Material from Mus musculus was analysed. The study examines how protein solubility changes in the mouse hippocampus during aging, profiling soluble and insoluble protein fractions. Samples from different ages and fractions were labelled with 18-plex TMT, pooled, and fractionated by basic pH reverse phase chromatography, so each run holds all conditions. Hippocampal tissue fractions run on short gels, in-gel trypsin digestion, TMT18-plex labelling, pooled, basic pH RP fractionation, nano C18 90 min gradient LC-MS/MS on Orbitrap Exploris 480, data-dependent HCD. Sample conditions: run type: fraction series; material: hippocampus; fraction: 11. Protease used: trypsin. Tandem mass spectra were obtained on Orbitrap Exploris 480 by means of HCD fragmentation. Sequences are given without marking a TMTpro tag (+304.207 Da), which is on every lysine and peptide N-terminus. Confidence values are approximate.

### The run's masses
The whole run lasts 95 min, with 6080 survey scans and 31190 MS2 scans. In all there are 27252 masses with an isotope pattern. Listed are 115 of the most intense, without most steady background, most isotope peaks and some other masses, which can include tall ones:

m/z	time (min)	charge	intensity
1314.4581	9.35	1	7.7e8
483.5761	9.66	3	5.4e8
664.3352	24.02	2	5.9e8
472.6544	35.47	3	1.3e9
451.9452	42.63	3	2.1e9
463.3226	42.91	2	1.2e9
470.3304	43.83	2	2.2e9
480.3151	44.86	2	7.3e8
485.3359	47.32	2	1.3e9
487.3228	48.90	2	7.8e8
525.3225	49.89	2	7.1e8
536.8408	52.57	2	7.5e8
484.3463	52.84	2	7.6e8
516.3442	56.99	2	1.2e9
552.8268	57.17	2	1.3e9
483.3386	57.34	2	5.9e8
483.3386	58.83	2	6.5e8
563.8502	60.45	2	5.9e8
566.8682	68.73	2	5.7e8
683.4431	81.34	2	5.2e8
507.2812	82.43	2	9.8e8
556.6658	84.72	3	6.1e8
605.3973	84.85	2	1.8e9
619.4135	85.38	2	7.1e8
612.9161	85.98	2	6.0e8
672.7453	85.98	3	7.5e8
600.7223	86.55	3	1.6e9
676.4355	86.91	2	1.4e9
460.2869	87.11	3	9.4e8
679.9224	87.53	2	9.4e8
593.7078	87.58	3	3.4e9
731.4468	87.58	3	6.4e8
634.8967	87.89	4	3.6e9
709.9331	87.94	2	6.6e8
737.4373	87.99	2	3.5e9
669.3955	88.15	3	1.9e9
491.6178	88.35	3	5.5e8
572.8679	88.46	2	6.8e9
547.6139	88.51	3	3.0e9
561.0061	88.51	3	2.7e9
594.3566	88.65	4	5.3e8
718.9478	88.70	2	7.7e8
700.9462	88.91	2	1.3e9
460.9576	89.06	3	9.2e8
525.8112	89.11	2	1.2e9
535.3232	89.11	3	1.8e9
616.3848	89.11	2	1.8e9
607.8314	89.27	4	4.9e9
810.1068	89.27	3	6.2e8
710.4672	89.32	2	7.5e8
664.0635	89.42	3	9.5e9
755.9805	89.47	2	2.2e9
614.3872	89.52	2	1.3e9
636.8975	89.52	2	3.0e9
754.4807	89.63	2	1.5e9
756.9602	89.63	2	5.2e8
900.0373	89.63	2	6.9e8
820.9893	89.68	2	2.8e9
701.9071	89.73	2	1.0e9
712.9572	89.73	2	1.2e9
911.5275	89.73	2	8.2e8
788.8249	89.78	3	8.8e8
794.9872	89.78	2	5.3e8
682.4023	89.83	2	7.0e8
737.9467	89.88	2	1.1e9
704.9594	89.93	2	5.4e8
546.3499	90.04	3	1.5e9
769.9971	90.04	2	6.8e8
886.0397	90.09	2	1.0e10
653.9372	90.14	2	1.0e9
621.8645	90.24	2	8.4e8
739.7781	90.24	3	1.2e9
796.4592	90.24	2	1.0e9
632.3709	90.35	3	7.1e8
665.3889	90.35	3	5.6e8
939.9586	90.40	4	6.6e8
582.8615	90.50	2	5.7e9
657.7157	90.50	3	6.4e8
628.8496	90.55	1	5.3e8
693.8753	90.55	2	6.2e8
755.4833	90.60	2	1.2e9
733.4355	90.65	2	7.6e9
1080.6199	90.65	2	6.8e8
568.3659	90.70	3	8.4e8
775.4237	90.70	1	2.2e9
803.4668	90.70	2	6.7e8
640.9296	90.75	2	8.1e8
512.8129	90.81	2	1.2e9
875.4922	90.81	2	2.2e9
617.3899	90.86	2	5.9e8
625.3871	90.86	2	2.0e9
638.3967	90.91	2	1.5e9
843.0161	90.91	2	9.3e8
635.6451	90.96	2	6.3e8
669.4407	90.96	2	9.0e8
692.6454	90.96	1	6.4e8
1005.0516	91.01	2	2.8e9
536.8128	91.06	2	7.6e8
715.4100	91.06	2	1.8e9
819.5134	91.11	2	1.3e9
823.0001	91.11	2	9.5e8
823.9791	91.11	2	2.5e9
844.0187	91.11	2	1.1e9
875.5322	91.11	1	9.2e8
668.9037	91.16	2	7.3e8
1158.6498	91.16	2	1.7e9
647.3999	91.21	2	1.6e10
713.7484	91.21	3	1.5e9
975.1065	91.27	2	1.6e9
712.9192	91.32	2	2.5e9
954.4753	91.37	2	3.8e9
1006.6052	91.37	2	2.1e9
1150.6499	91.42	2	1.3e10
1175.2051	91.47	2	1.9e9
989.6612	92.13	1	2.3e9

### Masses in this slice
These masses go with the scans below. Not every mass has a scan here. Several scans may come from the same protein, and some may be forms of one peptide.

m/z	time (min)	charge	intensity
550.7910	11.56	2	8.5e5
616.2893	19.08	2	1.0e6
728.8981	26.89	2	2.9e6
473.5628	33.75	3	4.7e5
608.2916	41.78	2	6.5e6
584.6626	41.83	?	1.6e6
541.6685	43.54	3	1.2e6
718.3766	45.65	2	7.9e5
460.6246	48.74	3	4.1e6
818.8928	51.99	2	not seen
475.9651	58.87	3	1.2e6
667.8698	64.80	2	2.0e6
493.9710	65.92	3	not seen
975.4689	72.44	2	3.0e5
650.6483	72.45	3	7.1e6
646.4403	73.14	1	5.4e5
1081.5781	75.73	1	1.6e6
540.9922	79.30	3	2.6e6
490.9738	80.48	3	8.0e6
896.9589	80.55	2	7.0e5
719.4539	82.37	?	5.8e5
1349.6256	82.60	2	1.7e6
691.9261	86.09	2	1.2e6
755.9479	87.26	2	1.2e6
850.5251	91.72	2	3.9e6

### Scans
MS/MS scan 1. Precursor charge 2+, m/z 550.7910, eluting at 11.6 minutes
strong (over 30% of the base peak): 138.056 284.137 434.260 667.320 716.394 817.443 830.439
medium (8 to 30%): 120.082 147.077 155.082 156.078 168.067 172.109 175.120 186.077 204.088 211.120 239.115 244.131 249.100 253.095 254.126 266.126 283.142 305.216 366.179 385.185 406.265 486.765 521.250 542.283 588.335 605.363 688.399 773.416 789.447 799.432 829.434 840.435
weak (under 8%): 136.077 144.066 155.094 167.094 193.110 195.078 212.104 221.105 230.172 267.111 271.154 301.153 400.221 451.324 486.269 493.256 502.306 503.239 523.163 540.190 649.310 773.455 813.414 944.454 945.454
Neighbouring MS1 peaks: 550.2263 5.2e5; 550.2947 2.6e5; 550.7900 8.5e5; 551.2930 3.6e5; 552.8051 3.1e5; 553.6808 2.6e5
First choice: EPGQTHQ (0.90)
Protein: Isoform 3 of Microtubule-associated protein 6 (Map6, Q7TSJ2-3)
Fragment assignments:
- 147.077: y1
- 155.082: internal PG
- 211.120: internal TH-CO
- 221.105: internal TH-H2O
- 239.115: internal TH
- 266.126: y2-H2O
- 267.111: y2-NH3
- 283.142: internal PGQ
- 284.137: y2
- 305.216: intact tag
- 385.185: y3
- 406.265: a1
- 434.260: b1
- 521.250: internal PGQTH
- 588.335: b3
- 649.310: y6-H2O
- 667.320: y6
- 688.399: a4
- 716.394: b4
- 789.447: a5
- 799.432: b5-H2O
- 817.443: b5

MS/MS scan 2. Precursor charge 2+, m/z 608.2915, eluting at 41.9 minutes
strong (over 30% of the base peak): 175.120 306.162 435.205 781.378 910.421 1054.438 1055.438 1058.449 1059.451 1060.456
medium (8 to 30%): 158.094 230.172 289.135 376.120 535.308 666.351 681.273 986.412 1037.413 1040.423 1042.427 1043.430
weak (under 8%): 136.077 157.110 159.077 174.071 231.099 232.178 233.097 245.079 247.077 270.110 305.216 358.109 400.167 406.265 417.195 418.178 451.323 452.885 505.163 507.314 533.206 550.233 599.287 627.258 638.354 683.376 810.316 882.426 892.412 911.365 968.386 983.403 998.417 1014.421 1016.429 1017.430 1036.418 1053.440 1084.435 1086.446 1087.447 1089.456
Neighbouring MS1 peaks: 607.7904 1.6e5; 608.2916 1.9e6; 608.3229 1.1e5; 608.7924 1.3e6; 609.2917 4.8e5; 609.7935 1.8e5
First choice: TEMDEMR (0.99)
Protein: Microtubule cross-linking factor 3 (Mtcl3, Q6NZL0)
Fragment assignments:
- 157.110: y1-H2O
- 158.094: y1-NH3
- 175.120: y1
- 245.079: internal DE
- 247.077: internal MD
- 289.135: y2-NH3
- 305.216: intact tag
- 306.162: y2
- 358.109: internal EMD-H2O
- 376.120: internal EMD
- 406.265: b1
- 417.195: y3-H2O
- 418.178: y3-NH3
- 435.205: y3
- 505.163: internal EMDE
- 507.314: a2
- 533.206: y4-NH3
- 535.308: b2
- 550.233: y4
- 599.287: parent-H2O^2
- 638.354: a3
- 666.351: b3
- 681.273: y5
- 781.378: b4
- 810.316: y6
- 882.426: a5
- 892.412: b5-H2O
- 910.421: b5

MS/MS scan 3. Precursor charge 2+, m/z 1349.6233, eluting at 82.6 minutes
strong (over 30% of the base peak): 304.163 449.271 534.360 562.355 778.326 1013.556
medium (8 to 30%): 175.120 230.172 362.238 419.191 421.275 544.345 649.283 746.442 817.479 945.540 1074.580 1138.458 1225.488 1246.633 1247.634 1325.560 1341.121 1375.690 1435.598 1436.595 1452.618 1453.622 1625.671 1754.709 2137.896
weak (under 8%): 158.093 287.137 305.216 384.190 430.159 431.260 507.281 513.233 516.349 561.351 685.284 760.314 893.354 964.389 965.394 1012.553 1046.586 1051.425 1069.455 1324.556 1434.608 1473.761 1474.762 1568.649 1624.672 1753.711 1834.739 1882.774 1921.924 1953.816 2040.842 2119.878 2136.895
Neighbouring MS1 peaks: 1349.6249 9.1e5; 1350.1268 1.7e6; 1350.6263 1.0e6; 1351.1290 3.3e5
First choice: GSIPSAQEGDQVSSSADETEDER (0.99)
Protein: BTB/POZ domain-containing protein 8 (Btbd8, D3YUB6)
Fragment assignments:
- 158.093: y1-NH3
- 175.120: y1
- 287.137: y2-NH3
- 304.163: y2
- 305.216: intact tag
- 362.238: b1
- 384.190: internal PSAQ
- 419.191: y3
- 421.275: a2
- 430.159: internal QEGD
- 431.260: b2-H2O
- 449.271: b2
- 513.233: internal PSAQE
- 534.360: a3
- 544.345: b3-H2O
- 562.355: b3
- 649.283: y5
- 746.442: b5
- 760.314: y6-H2O
- 778.326: y6
- 817.479: b6
- 893.354: y7
- 945.540: b7
- 964.389: y8
- 1046.586: a8
- 1051.425: y9
- 1074.580: b8
- 1138.458: y10
- 1225.488: y11
- 1246.633: b10
- 1247.634: b10 13C
- 1324.556: y12
- 1341.121: parent-NH3^2
- 1434.608: y13-H2O
- 1435.598: y13-NH3
- 1436.595: y13-NH3 13C
- 1452.618: y13
- 1453.622: y13 13C
- 1473.761: b12
- 1474.762: b12 13C
- 1624.672: y15
- 1753.711: y16
- 2119.878: y20-NH3
- 2136.895: y20

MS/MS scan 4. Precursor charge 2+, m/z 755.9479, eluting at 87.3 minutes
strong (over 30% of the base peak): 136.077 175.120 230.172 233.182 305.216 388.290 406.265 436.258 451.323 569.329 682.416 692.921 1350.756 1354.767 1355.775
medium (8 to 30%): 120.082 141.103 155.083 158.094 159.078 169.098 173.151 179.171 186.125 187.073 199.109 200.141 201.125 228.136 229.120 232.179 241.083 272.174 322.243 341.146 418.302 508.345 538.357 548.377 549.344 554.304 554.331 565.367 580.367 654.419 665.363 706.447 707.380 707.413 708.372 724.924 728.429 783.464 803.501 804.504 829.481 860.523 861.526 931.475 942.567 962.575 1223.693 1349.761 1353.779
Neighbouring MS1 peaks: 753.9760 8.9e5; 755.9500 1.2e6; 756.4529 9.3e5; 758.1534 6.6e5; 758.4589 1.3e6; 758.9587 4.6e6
First choice: TYITYNK (0.98)
Protein: VPS10 domain-containing receptor SorCS3 (Sorcs3, Q8VI51)
Fragment assignments:
- 136.077: imm(Y)
- 305.216: intact tag
- 406.265: b1
- 451.323: y1
- 565.367: y2
- 569.329: b2
- 654.419: a3
- 682.416: b3
- 728.429: y3
- 783.464: b4
- 829.481: y4
- 942.567: y5

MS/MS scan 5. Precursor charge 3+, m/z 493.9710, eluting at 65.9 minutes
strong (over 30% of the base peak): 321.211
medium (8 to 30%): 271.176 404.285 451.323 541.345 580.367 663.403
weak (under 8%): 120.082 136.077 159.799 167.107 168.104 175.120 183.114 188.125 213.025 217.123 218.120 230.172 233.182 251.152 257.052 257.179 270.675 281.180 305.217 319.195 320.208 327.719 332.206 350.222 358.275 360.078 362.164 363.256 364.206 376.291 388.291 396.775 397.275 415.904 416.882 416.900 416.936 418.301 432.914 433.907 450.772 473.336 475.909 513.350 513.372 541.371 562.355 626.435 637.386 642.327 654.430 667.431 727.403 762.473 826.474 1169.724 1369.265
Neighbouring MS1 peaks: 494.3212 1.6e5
First choice: VHLVM[+15.9949]EK (0.99)
Protein: Phytanoyl-CoA dioxygenase, peroxisomal (Phyh, O35386)
Fragment assignments:
- 271.176: b2^2
- 305.217: intact tag
- 327.719: b3^2
- 332.206: y3-CH4SO^2
- 350.222: internal HLV
- 364.206: y3^2
- 376.291: a1
- 404.285: b1
- 450.772: b5^2
- 451.323: y1
- 513.350: a2
- 541.345: b2
- 562.355: y2-H2O
- 580.367: y2
- 626.435: a3
- 654.430: b3
- 663.403: y3-CH4SO
- 727.403: y3
- 762.473: y4-CH4SO
- 826.474: y4

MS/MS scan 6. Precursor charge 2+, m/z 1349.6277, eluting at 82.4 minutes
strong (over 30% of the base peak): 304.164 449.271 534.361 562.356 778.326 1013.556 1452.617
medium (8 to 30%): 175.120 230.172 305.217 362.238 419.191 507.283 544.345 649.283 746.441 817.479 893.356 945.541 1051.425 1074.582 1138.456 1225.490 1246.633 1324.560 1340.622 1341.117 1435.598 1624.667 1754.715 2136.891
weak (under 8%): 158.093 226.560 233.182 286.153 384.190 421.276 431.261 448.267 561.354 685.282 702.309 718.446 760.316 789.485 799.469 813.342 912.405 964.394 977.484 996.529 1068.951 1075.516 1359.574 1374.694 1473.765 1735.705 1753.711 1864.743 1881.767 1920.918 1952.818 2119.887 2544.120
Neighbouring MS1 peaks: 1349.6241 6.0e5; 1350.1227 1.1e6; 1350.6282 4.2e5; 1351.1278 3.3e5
The same precursor as scan 3 and at about the same time. Shared peaks include scan 3's y9, y10, y11, y12, y13, y15, y16 and y20.
First choice: GSIPSAQEGDQVSSSADETEDER (0.99)
Protein: BTB/POZ domain-containing protein 8 (Btbd8, D3YUB6)
Fragment assignments:
- 158.093: y1-NH3
- 175.120: y1
- 286.153: y2-H2O
- 304.164: y2
- 305.217: intact tag
- 362.238: b1
- 384.190: internal PSAQ
- 419.191: y3
- 421.276: a2
- 431.261: b2-H2O
- 449.271: b2
- 534.361: a3
- 544.345: b3-H2O
- 562.356: b3
- 649.283: y5
- 718.446: a5
- 746.441: b5
- 760.316: y6-H2O
- 778.326: y6
- 789.485: a6
- 799.469: b6-H2O
- 817.479: b6
- 893.356: y7
- 945.541: b7
- 964.394: y8
- 1051.425: y9
- 1068.951: y20^2
- 1074.582: b8
- 1138.456: y10
- 1225.490: y11
- 1246.633: b10
- 1324.560: y12
- 1340.622: parent-H2O^2
- 1341.117: parent-NH3^2
- 1374.694: b11
- 1435.598: y13-NH3
- 1452.617: y13
- 1473.765: b12
- 1624.667: y15
- 1735.705: y16-H2O
- 1753.711: y16
- 1754.715: y16 13C
- 1864.743: y17-NH3
- 1881.767: y17
- 1920.918: b17
- 1952.818: y18
- 2136.891: y20

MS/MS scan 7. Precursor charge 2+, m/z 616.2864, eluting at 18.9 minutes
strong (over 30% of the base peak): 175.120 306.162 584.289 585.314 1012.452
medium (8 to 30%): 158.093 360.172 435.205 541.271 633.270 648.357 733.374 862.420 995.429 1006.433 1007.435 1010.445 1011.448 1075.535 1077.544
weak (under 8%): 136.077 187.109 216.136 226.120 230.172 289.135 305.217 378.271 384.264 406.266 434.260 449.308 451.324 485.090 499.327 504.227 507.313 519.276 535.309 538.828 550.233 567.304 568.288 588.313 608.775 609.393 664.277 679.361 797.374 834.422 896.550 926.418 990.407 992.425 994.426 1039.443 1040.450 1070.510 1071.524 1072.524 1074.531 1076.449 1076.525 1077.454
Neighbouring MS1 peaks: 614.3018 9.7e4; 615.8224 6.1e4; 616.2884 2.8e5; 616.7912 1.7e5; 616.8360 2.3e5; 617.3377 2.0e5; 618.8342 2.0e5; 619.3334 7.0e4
Against scan 2, this peptide measures about 15.99 Da heavier. Recurring here: that scan's b1, b2, y1, y2, y3 and y4. Moved by the same mass: that scan's b4 to 797.374, b5 to 926.418.
First choice: TEM[+15.9949]DEMR (0.99)
Protein: Microtubule cross-linking factor 3 (Mtcl3, Q6NZL0)
Fragment assignments:
- 158.093: y1-NH3
- 175.120: y1
- 289.135: y2-NH3
- 305.217: intact tag
- 306.162: y2
- 378.271: a1
- 406.266: b1
- 435.205: y3
- 507.313: a2
- 535.309: b2
- 550.233: y4
- 584.289: parent-CH4SO^2
- 633.270: y5-CH4SO
- 733.374: b4-CH4SO
- 797.374: b4
- 862.420: b5-CH4SO
- 926.418: b5
- 1039.443: b6-H2O
- 1040.450: b6-H2O 13C

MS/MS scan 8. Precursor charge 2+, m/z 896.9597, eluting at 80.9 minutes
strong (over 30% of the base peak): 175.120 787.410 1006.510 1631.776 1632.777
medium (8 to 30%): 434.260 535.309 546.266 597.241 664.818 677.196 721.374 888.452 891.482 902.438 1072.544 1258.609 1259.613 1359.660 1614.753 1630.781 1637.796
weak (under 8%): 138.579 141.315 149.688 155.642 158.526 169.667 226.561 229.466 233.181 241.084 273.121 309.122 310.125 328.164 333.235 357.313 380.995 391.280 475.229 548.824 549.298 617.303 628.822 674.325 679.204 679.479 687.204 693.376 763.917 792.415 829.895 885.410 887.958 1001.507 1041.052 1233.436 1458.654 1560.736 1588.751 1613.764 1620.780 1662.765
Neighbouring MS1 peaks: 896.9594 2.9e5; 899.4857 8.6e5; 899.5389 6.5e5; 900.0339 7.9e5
First choice: ETGEAVDLGAAGAGDR (0.99)
Protein: Glutamate-rich protein 5 (Erich5, Q8K0S2)
Fragment assignments:
- 175.120: y1
- 273.121: y2-NH3
- 434.260: b1
- 475.229: y5
- 535.309: b2
- 546.266: y6
- 617.303: y7
- 674.325: y8
- 693.376: a4
- 721.374: b4
- 787.410: y9
- 792.415: b5
- 885.410: y10-NH3
- 887.958: parent-H2O^2
- 888.452: parent-NH3^2
- 891.482: b6
- 902.438: y10
- 1001.507: y11
- 1006.510: b7
- 1072.544: y12
- 1258.609: y14
- 1259.613: y14 13C
- 1359.660: y15

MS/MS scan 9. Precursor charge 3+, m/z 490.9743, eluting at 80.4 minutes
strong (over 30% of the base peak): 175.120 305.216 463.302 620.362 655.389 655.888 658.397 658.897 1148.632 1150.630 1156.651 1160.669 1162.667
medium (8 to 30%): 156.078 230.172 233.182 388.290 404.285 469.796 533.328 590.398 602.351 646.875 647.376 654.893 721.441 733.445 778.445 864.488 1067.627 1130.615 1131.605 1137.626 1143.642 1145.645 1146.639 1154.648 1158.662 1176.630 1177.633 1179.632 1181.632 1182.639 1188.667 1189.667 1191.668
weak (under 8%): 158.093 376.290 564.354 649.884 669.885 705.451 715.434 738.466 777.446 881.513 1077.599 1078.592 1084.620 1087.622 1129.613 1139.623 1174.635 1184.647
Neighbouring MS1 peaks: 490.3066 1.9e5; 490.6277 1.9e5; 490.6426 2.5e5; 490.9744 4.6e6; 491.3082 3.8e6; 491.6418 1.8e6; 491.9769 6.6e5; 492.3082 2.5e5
First choice: VESIMKR (0.99)
Protein: V-type proton ATPase catalytic subunit A (Atp6v1a, P50516)
Fragment assignments:
- 158.093: y1-NH3
- 175.120: y1
- 305.216: intact tag
- 376.290: a1
- 404.285: b1
- 469.796: y5^2
- 533.328: b2
- 590.398: y2-NH3
- 602.351: b3-H2O
- 620.362: b3
- 705.451: a4
- 715.434: b4-H2O
- 721.441: y3-NH3
- 733.445: b4
- 738.466: y3
- 864.488: b5
- 1067.627: y6

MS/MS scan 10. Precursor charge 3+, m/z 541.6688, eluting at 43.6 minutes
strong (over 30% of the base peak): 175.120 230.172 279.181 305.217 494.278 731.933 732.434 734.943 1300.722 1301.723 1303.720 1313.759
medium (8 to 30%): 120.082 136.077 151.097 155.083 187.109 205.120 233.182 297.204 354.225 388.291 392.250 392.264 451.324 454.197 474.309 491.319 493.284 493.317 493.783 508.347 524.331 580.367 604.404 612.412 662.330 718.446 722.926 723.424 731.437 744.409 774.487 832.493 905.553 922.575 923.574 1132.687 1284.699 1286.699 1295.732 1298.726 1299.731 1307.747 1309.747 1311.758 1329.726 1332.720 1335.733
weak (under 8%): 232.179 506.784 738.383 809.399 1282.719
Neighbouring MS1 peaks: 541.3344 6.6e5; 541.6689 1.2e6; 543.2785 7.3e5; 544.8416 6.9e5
First choice: SVLNNPSKR (0.90)
Protein: Voltage-dependent L-type calcium channel subunit beta-4 (Cacnb4, Q8R0S4)
Fragment assignments:
- 175.120: y1
- 305.217: intact tag
- 392.250: b1
- 491.319: b2
- 604.404: b3
- 718.446: b4
- 774.487: y4-NH3
- 832.493: b5
- 905.553: y5
- 1132.687: y7

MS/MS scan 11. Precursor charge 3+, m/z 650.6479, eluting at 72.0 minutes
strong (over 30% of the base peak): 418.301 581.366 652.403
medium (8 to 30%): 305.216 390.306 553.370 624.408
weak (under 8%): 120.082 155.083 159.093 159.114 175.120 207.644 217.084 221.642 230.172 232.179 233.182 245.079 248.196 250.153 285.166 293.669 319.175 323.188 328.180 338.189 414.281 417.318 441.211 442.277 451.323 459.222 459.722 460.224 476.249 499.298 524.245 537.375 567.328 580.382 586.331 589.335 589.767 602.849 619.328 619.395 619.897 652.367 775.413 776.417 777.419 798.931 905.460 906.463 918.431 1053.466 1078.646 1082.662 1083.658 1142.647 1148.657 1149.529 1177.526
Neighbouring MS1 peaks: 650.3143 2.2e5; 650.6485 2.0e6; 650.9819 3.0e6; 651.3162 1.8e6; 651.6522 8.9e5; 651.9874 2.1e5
First choice: HGSSEDEEWLTAER (0.90)
Protein: Ubiquitin carboxyl-terminal hydrolase 9X (Usp9x, P70398)
Fragment assignments:
- 159.093: imm(W)
- 175.120: y1
- 221.642: b1^2
- 250.153: b2^2
- 293.669: b3^2
- 305.216: intact tag
- 328.180: b4-H2O^2
- 414.281: a1
- 442.277: b1
- 459.222: b6^2
- 476.249: y4
- 499.298: b2
- 586.331: b3
- 589.335: y5
- 775.413: y6

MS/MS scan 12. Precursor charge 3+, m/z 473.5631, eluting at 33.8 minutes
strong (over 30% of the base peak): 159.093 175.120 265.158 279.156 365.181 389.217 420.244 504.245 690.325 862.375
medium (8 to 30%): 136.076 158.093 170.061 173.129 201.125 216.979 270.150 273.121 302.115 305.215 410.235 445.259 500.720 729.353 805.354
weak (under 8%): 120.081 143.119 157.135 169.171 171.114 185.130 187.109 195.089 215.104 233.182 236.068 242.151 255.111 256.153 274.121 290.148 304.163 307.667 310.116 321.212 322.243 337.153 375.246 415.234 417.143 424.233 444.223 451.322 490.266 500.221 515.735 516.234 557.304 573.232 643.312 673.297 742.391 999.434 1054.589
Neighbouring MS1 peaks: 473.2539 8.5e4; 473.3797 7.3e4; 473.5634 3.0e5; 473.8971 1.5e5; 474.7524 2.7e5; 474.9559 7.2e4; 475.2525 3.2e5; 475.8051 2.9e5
First choice: DHGDWDVDR (0.99)
Protein: Protein CREG1 (Creg1, O88668)
Fragment assignments:
- 158.093: y1-NH3
- 159.093: imm(W)
- 175.120: y1
- 187.109: internal DV-CO
- 195.089: internal HG
- 215.104: internal DV
- 270.150: b2-H2O^2
- 273.121: y2-NH3
- 274.121: internal DW-CO
- 279.156: b2^2
- 290.148: y2
- 302.115: internal DW
- 305.215: intact tag
- 307.667: b3^2
- 310.116: internal HGD
- 337.153: y5-NH3^2
- 365.181: b4^2
- 389.217: y3
- 417.143: internal DWD
- 420.244: b1
- 500.221: y8^2
- 500.720: y8^2 13C
- 504.245: y4
- 515.735: b6^2
- 516.234: b6^2 13C
- 557.304: b2
- 673.297: y5-NH3
- 690.325: y5
- 729.353: b4
- 805.354: y6
- 862.375: y7
- 999.434: y8

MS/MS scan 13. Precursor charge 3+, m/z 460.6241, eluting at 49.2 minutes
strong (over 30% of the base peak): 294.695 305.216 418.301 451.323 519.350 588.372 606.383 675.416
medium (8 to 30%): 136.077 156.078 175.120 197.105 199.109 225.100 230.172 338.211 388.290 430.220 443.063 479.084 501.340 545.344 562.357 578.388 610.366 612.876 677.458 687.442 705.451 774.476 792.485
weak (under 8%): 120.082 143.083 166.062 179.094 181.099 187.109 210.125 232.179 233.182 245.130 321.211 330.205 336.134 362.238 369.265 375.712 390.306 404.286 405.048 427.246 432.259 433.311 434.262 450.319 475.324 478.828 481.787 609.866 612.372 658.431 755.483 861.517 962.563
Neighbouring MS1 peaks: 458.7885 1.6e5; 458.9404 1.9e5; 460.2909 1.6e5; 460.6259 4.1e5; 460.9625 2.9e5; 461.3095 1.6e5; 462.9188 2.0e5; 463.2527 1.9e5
First choice: LTSVSHK (0.99)
Protein: Presequence protease, mitochondrial (Pitrm1, Q8K411)
Fragment assignments:
- 187.109: internal SV
- 197.105: internal SH-CO
- 225.100: internal SH
- 294.695: y2^2
- 305.216: intact tag
- 338.211: y3^2
- 390.306: a1
- 418.301: b1
- 433.311: y1-H2O
- 451.323: y1
- 481.787: y6^2
- 501.340: b2-H2O
- 519.350: b2
- 578.388: a3
- 606.383: b3
- 675.416: y3
- 677.458: a4
- 687.442: b4-H2O
- 705.451: b4
- 792.485: b5
- 861.517: y5
- 962.563: y6

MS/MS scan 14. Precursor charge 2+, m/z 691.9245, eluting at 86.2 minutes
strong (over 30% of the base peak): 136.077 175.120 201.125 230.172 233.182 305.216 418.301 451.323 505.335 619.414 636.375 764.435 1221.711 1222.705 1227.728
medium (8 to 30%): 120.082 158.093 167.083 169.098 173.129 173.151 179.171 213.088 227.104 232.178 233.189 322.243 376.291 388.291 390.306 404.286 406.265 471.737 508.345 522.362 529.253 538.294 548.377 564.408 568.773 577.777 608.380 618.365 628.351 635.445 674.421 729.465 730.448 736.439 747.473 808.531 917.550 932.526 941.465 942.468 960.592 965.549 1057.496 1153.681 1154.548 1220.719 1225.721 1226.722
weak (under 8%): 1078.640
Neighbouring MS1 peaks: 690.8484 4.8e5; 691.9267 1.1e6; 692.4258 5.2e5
First choice: LSMQPAK (0.99)
Protein: Nuclear receptor coactivator 1 (Ncoa1, P70365)
Fragment assignments:
- 305.216: intact tag
- 390.306: a1
- 418.301: b1
- 451.323: y1
- 505.335: b2
- 522.362: y2
- 608.380: a3
- 618.365: b3-H2O
- 619.414: y3
- 636.375: b3
- 729.465: y4-H2O
- 730.448: y4-NH3
- 736.439: a4
- 747.473: y4
- 764.435: b4
- 932.526: b6
- 965.549: y6

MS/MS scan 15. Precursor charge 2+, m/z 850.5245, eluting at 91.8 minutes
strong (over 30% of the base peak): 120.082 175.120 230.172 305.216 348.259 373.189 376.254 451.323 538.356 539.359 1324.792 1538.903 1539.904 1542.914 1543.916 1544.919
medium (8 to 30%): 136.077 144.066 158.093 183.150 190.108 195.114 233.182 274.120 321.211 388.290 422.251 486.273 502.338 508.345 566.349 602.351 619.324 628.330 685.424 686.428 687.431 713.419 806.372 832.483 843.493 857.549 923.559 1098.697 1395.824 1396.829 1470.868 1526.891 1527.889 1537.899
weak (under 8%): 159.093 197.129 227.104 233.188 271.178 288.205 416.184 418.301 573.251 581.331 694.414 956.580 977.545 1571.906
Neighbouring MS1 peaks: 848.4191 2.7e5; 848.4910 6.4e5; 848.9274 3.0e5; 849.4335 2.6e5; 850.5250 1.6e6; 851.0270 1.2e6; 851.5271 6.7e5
First choice: APELQLLETLLR (0.99)
Protein: Uncharacterized protein C2orf72 homolog (Q9CYS6)
Fragment assignments:
- 158.093: y1-NH3
- 175.120: y1
- 271.178: y2-NH3
- 288.205: y2
- 305.216: intact tag
- 348.259: a1
- 376.254: b1
- 502.338: y4
- 581.331: internal PELQL
- 602.351: b3
- 694.414: internal PELQLL
- 843.493: b5
- 857.549: y7
- 956.580: b6
- 1098.697: y9
- 1324.792: y11
- 1395.824: b10-NH3
- 1396.829: b10-NH3 13C

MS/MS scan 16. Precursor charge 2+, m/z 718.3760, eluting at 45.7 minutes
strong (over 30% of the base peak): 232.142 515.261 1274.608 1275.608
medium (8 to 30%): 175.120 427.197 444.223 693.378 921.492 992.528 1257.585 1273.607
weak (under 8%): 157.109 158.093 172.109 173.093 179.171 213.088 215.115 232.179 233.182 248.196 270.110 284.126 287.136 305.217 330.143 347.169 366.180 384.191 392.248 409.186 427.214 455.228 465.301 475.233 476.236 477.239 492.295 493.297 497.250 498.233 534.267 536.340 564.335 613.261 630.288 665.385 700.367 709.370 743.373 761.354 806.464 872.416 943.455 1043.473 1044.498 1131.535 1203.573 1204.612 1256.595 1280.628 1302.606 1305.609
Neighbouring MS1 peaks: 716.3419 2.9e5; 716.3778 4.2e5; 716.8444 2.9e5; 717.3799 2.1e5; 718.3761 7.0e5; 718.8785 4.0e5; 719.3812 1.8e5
First choice: STAEIDAPDGR (0.99)
Protein: Dapper homolog 3 (Dact3, Q0PHV7)
Fragment assignments:
- 157.109: y1-H2O
- 158.093: y1-NH3
- 173.093: internal TA
- 175.120: y1
- 213.088: internal PD
- 215.115: y2-NH3
- 232.142: y2
- 270.110: internal PDG
- 284.126: internal DAP
- 305.217: intact tag
- 330.143: y3-NH3
- 347.169: y3
- 392.248: b1
- 427.197: y4-NH3
- 444.223: y4
- 465.301: a2
- 493.297: b2
- 497.250: y5-H2O
- 498.233: y5-NH3
- 515.261: y5
- 536.340: a3
- 564.335: b3
- 613.261: y6-NH3
- 630.288: y6
- 665.385: a4
- 693.378: b4
- 709.370: parent-H2O^2
- 743.373: y7
- 806.464: b5
- 872.416: y8
- 921.492: b6
- 943.455: y9
- 992.528: b7
- 1044.498: y10
- 1204.612: b9

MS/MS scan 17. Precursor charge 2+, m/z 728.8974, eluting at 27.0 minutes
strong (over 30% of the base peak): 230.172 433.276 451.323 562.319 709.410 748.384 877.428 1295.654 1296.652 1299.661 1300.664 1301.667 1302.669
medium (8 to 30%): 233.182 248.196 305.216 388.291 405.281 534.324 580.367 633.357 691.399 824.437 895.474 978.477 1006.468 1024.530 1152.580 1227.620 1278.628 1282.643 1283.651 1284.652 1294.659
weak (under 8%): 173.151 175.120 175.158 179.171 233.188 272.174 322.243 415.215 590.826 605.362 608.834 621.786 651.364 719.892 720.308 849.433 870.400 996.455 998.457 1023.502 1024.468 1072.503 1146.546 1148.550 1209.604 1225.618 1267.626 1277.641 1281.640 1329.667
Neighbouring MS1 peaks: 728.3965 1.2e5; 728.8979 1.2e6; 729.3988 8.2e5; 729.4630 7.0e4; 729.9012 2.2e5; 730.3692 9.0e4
First choice: QEADEEK (0.99)
Protein: Ephrin type-A receptor 4 (Epha4, Q03137) (or a close relative)
Fragment assignments:
- 305.216: intact tag
- 405.281: a1
- 433.276: b1
- 451.323: y1
- 534.324: a2
- 562.319: b2
- 580.367: y2
- 605.362: a3
- 633.357: b3
- 691.399: y3-H2O
- 709.410: y3
- 719.892: parent-H2O^2
- 748.384: b4
- 824.437: y4
- 849.433: a5
- 877.428: b5
- 895.474: y5
- 978.477: a6
- 1006.468: b6

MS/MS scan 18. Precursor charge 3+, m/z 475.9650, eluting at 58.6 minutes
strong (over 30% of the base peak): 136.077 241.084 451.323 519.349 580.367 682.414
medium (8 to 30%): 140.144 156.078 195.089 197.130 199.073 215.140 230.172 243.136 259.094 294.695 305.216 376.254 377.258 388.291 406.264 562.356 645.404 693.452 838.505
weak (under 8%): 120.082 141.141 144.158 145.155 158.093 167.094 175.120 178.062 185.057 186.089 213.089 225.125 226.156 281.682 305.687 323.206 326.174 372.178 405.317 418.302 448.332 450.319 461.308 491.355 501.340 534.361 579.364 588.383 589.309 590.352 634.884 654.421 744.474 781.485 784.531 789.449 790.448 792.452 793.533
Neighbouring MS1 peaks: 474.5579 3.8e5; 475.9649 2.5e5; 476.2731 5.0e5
First choice: TIYVGHK (0.99)
Protein: Phospholipid-transporting ATPase IH (Atp11a, P98197)
Fragment assignments:
- 136.077: imm(Y)
- 167.094: internal GH-CO
- 195.089: internal GH
- 294.695: y2^2
- 305.216: intact tag
- 323.206: y3^2
- 406.264: b1
- 451.323: y1
- 491.355: a2
- 501.340: b2-H2O
- 519.349: b2
- 588.383: y2
- 645.404: y3
- 654.421: a3
- 682.414: b3
- 744.474: y4
- 781.485: b4
- 838.505: b5

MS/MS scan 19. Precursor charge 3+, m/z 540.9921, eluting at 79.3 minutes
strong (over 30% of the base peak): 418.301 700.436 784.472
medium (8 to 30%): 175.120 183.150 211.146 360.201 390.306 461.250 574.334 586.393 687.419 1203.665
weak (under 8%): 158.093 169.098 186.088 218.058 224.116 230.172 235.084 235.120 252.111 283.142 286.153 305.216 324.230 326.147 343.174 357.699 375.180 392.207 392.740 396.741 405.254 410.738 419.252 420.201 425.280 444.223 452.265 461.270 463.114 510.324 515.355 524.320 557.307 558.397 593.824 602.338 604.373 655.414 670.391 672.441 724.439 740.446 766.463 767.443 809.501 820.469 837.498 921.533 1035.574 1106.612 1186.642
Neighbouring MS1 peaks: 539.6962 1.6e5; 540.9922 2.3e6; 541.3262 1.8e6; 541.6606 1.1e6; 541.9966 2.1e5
First choice: LPANHPLLTGQR (0.99)
Protein: V-type proton ATPase catalytic subunit A (Atp6v1a, P50516)
Fragment assignments:
- 158.093: y1-NH3
- 169.098: internal PA
- 175.120: y1
- 183.150: internal PL-CO
- 186.088: internal AN
- 211.146: internal PL
- 224.116: internal NH-CO
- 235.120: internal HP
- 252.111: internal NH
- 283.142: internal PAN
- 286.153: y2-NH3
- 305.216: intact tag
- 324.230: internal PLL
- 343.174: y3-NH3
- 360.201: y3
- 390.306: a1
- 392.740: y7^2
- 410.738: b5-NH3^2
- 418.301: b1
- 419.252: b5^2
- 420.201: internal PANH
- 425.280: internal PLLT
- 444.223: y4-NH3
- 452.265: y8-H2O^2
- 461.250: y4
- 461.270: y8^2
- 515.355: b2
- 524.320: b7^2
- 557.307: y5-NH3
- 558.397: a3
- 574.334: y5
- 586.393: b3
- 593.824: y11-NH3^2
- 602.338: y11^2
- 670.391: y6-NH3
- 672.441: a4
- 687.419: y6
- 700.436: b4
- 766.463: y7-H2O
- 767.443: y7-NH3
- 784.472: y7
- 809.501: a5
- 820.469: b5-NH3
- 837.498: b5
- 921.533: y8
- 1035.574: y9
- 1106.612: y10
- 1186.642: y11-NH3
- 1203.665: y11

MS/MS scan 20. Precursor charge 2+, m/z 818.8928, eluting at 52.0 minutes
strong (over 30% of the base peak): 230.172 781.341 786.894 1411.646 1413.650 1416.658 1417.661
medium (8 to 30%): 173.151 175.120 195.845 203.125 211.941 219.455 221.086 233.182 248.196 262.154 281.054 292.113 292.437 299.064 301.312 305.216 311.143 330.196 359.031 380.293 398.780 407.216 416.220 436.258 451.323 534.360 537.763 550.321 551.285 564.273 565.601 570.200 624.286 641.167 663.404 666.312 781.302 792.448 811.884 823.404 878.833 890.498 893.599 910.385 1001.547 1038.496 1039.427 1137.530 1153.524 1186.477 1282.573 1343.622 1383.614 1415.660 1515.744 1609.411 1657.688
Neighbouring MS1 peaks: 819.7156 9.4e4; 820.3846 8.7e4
First choice: MDDDEEM[+15.9949]K (0.99)
Protein: Ubiquitin carboxyl-terminal hydrolase 9X (Usp9x, P70398) (or a close relative)
Fragment assignments:
- 305.216: intact tag
- 436.258: b1
- 451.323: y1
- 534.360: y2-CH4SO
- 551.285: b2
- 663.404: y3-CH4SO
- 666.312: b3
- 781.341: b4
- 786.894: parent-CH4SO^2
- 792.448: y4-CH4SO
- 910.385: b5
- 1039.427: b6
- 1137.530: y7-CH4SO

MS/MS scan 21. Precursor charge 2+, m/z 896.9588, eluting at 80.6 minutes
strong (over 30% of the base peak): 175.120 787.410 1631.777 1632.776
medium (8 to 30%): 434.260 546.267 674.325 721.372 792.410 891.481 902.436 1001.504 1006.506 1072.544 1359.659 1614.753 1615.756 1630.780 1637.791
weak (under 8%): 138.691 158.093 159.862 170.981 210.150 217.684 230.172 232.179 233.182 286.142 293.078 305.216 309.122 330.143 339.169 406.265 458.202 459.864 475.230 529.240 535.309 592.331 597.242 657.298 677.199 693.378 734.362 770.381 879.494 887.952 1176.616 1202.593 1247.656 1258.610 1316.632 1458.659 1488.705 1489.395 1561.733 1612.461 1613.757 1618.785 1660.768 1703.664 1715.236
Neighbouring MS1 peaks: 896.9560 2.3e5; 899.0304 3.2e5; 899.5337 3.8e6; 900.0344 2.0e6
The same precursor as scan 8 and at about the same time. Shared peaks include that scan's y6, y8, y9, y10, y11, y12, y14 and y15.
First choice: ETGEAVDLGAAGAGDR (0.99)
Protein: Glutamate-rich protein 5 (Erich5, Q8K0S2)
Fragment assignments:
- 158.093: y1-NH3
- 175.120: y1
- 286.142: internal AVD
- 305.216: intact tag
- 330.143: y3-NH3
- 406.265: a1
- 434.260: b1
- 458.202: y5-NH3
- 475.230: y5
- 529.240: y6-NH3
- 535.309: b2
- 546.267: y6
- 592.331: b3
- 657.298: y8-NH3
- 674.325: y8
- 693.378: a4
- 721.372: b4
- 770.381: y9-NH3
- 787.410: y9
- 792.410: b5
- 887.952: parent-H2O^2
- 891.481: b6
- 902.436: y10
- 1001.504: y11
- 1006.506: b7
- 1072.544: y12
- 1176.616: b9
- 1247.656: b10
- 1258.610: y14
- 1359.659: y15
- 1618.785: b15

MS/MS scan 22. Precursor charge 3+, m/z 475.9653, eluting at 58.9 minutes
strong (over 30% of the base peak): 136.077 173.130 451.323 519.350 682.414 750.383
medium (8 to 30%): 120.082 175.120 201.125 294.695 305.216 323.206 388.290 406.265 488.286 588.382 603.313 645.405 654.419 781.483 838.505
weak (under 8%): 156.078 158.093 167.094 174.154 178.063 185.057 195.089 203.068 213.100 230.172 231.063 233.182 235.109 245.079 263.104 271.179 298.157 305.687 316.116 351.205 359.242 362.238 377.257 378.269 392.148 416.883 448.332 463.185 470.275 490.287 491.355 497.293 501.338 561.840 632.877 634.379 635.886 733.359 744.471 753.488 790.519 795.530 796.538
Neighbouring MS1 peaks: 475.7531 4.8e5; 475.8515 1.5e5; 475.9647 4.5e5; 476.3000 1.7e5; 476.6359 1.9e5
Same precursor as scan 18 and at about the same time. Shared peaks include that scan's b4, b5, y1, y2, y2^2, y3, y3^2 and y4.
First choice: TIYVGHK (0.99)
Protein: Phospholipid-transporting ATPase IH (Atp11a, P98197)
Fragment assignments:
- 136.077: imm(Y)
- 167.094: internal GH-CO
- 195.089: internal GH
- 294.695: y2^2
- 305.216: intact tag
- 323.206: y3^2
- 378.269: a1
- 406.265: b1
- 451.323: y1
- 488.286: b6^2
- 491.355: a2
- 501.338: b2-H2O
- 519.350: b2
- 588.382: y2
- 645.405: y3
- 654.419: a3
- 682.414: b3
- 744.471: y4
- 753.488: a4
- 781.483: b4
- 838.505: b5

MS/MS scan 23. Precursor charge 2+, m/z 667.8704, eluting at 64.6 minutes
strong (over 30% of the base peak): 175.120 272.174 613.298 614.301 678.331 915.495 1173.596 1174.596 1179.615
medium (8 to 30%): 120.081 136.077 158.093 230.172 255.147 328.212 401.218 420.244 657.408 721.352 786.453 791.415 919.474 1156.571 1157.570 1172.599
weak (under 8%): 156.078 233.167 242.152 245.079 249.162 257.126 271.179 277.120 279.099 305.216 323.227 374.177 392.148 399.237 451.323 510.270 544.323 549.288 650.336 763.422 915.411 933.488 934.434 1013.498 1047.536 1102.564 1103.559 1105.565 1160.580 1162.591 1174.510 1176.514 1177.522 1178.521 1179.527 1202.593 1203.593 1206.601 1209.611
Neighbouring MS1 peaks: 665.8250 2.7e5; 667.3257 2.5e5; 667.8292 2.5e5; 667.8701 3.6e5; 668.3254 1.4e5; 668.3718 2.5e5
First choice: DEEIQQLR (0.99)
Protein: Unconventional myosin-XVIIIa (Myo18a, Q9JMH9)
Fragment assignments:
- 158.093: y1-NH3
- 175.120: y1
- 271.179: y2-NH3
- 305.216: intact tag
- 399.237: y3-NH3
- 420.244: b1
- 544.323: y4
- 549.288: b2
- 650.336: a3
- 657.408: y5
- 678.331: b3
- 763.422: a4
- 786.453: y6
- 791.415: b4
- 915.495: y7
- 919.474: b5
- 1047.536: b6

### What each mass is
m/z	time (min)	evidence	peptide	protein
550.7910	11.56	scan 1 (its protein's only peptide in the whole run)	EPGQTHQ	Map6 (rests on one peptide)
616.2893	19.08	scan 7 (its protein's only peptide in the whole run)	TEM[+15.9949]DEMR	Mtcl3 (rests on one peptide)
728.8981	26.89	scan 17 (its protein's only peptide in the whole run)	QEADEEK	Epha4 (or a close relative) (rests on one peptide)
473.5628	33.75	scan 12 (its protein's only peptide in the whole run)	DHGDWDVDR	Creg1 (rests on one peptide)
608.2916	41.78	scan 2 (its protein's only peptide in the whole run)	TEMDEMR	Mtcl3 (rests on one peptide)
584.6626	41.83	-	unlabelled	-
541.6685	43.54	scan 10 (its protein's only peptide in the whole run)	SVLNNPSKR	Cacnb4 (rests on one peptide)
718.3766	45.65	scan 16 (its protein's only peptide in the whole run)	STAEIDAPDGR	Dact3 (rests on one peptide)
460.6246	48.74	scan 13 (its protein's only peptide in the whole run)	LTSVSHK	Pitrm1 (rests on one peptide)
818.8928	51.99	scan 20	MDDDEEM[+15.9949]K	Usp9x (or a close relative)
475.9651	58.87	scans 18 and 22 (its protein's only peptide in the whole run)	TIYVGHK	Atp11a (rests on one peptide)
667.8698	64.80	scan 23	DEEIQQLR	Myo18a
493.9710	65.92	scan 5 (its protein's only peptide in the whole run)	VHLVM[+15.9949]EK	Phyh (rests on one peptide)
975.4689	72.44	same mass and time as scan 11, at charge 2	HGSSEDEEWLTAER	Usp9x
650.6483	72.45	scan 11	HGSSEDEEWLTAER	Usp9x
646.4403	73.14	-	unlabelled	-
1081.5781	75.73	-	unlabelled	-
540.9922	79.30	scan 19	LPANHPLLTGQR	Atp6v1a
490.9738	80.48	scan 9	VESIMKR	Atp6v1a
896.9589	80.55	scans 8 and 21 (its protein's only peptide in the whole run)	ETGEAVDLGAAGAGDR	Erich5 (rests on one peptide)
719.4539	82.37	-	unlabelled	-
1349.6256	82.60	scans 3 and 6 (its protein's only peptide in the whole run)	GSIPSAQEGDQVSSSADETEDER	Btbd8 (rests on one peptide)
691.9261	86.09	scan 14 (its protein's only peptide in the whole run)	LSMQPAK	Ncoa1 (rests on one peptide)
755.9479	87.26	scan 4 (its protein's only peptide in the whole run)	TYITYNK	Sorcs3 (rests on one peptide)
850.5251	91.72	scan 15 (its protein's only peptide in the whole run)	APELQLLETLLR	Uncharacterized protein C2orf72 homolog (Q9CYS6) (rests on one peptide)

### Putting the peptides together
- Scans 9 and 19: 2 peptides of V-type proton ATPase catalytic subunit A (Atp6v1a, P50516). These scans cover residues 221-232 and 302-308 of its 617 residues.
- Scans 11 and 20: 2 peptides of Ubiquitin carboxyl-terminal hydrolase 9X (Usp9x, P70398). These scans cover residues 372-385 and 1910-1917 of its 2559 residues. 1 of the peptides could also come from a close relative.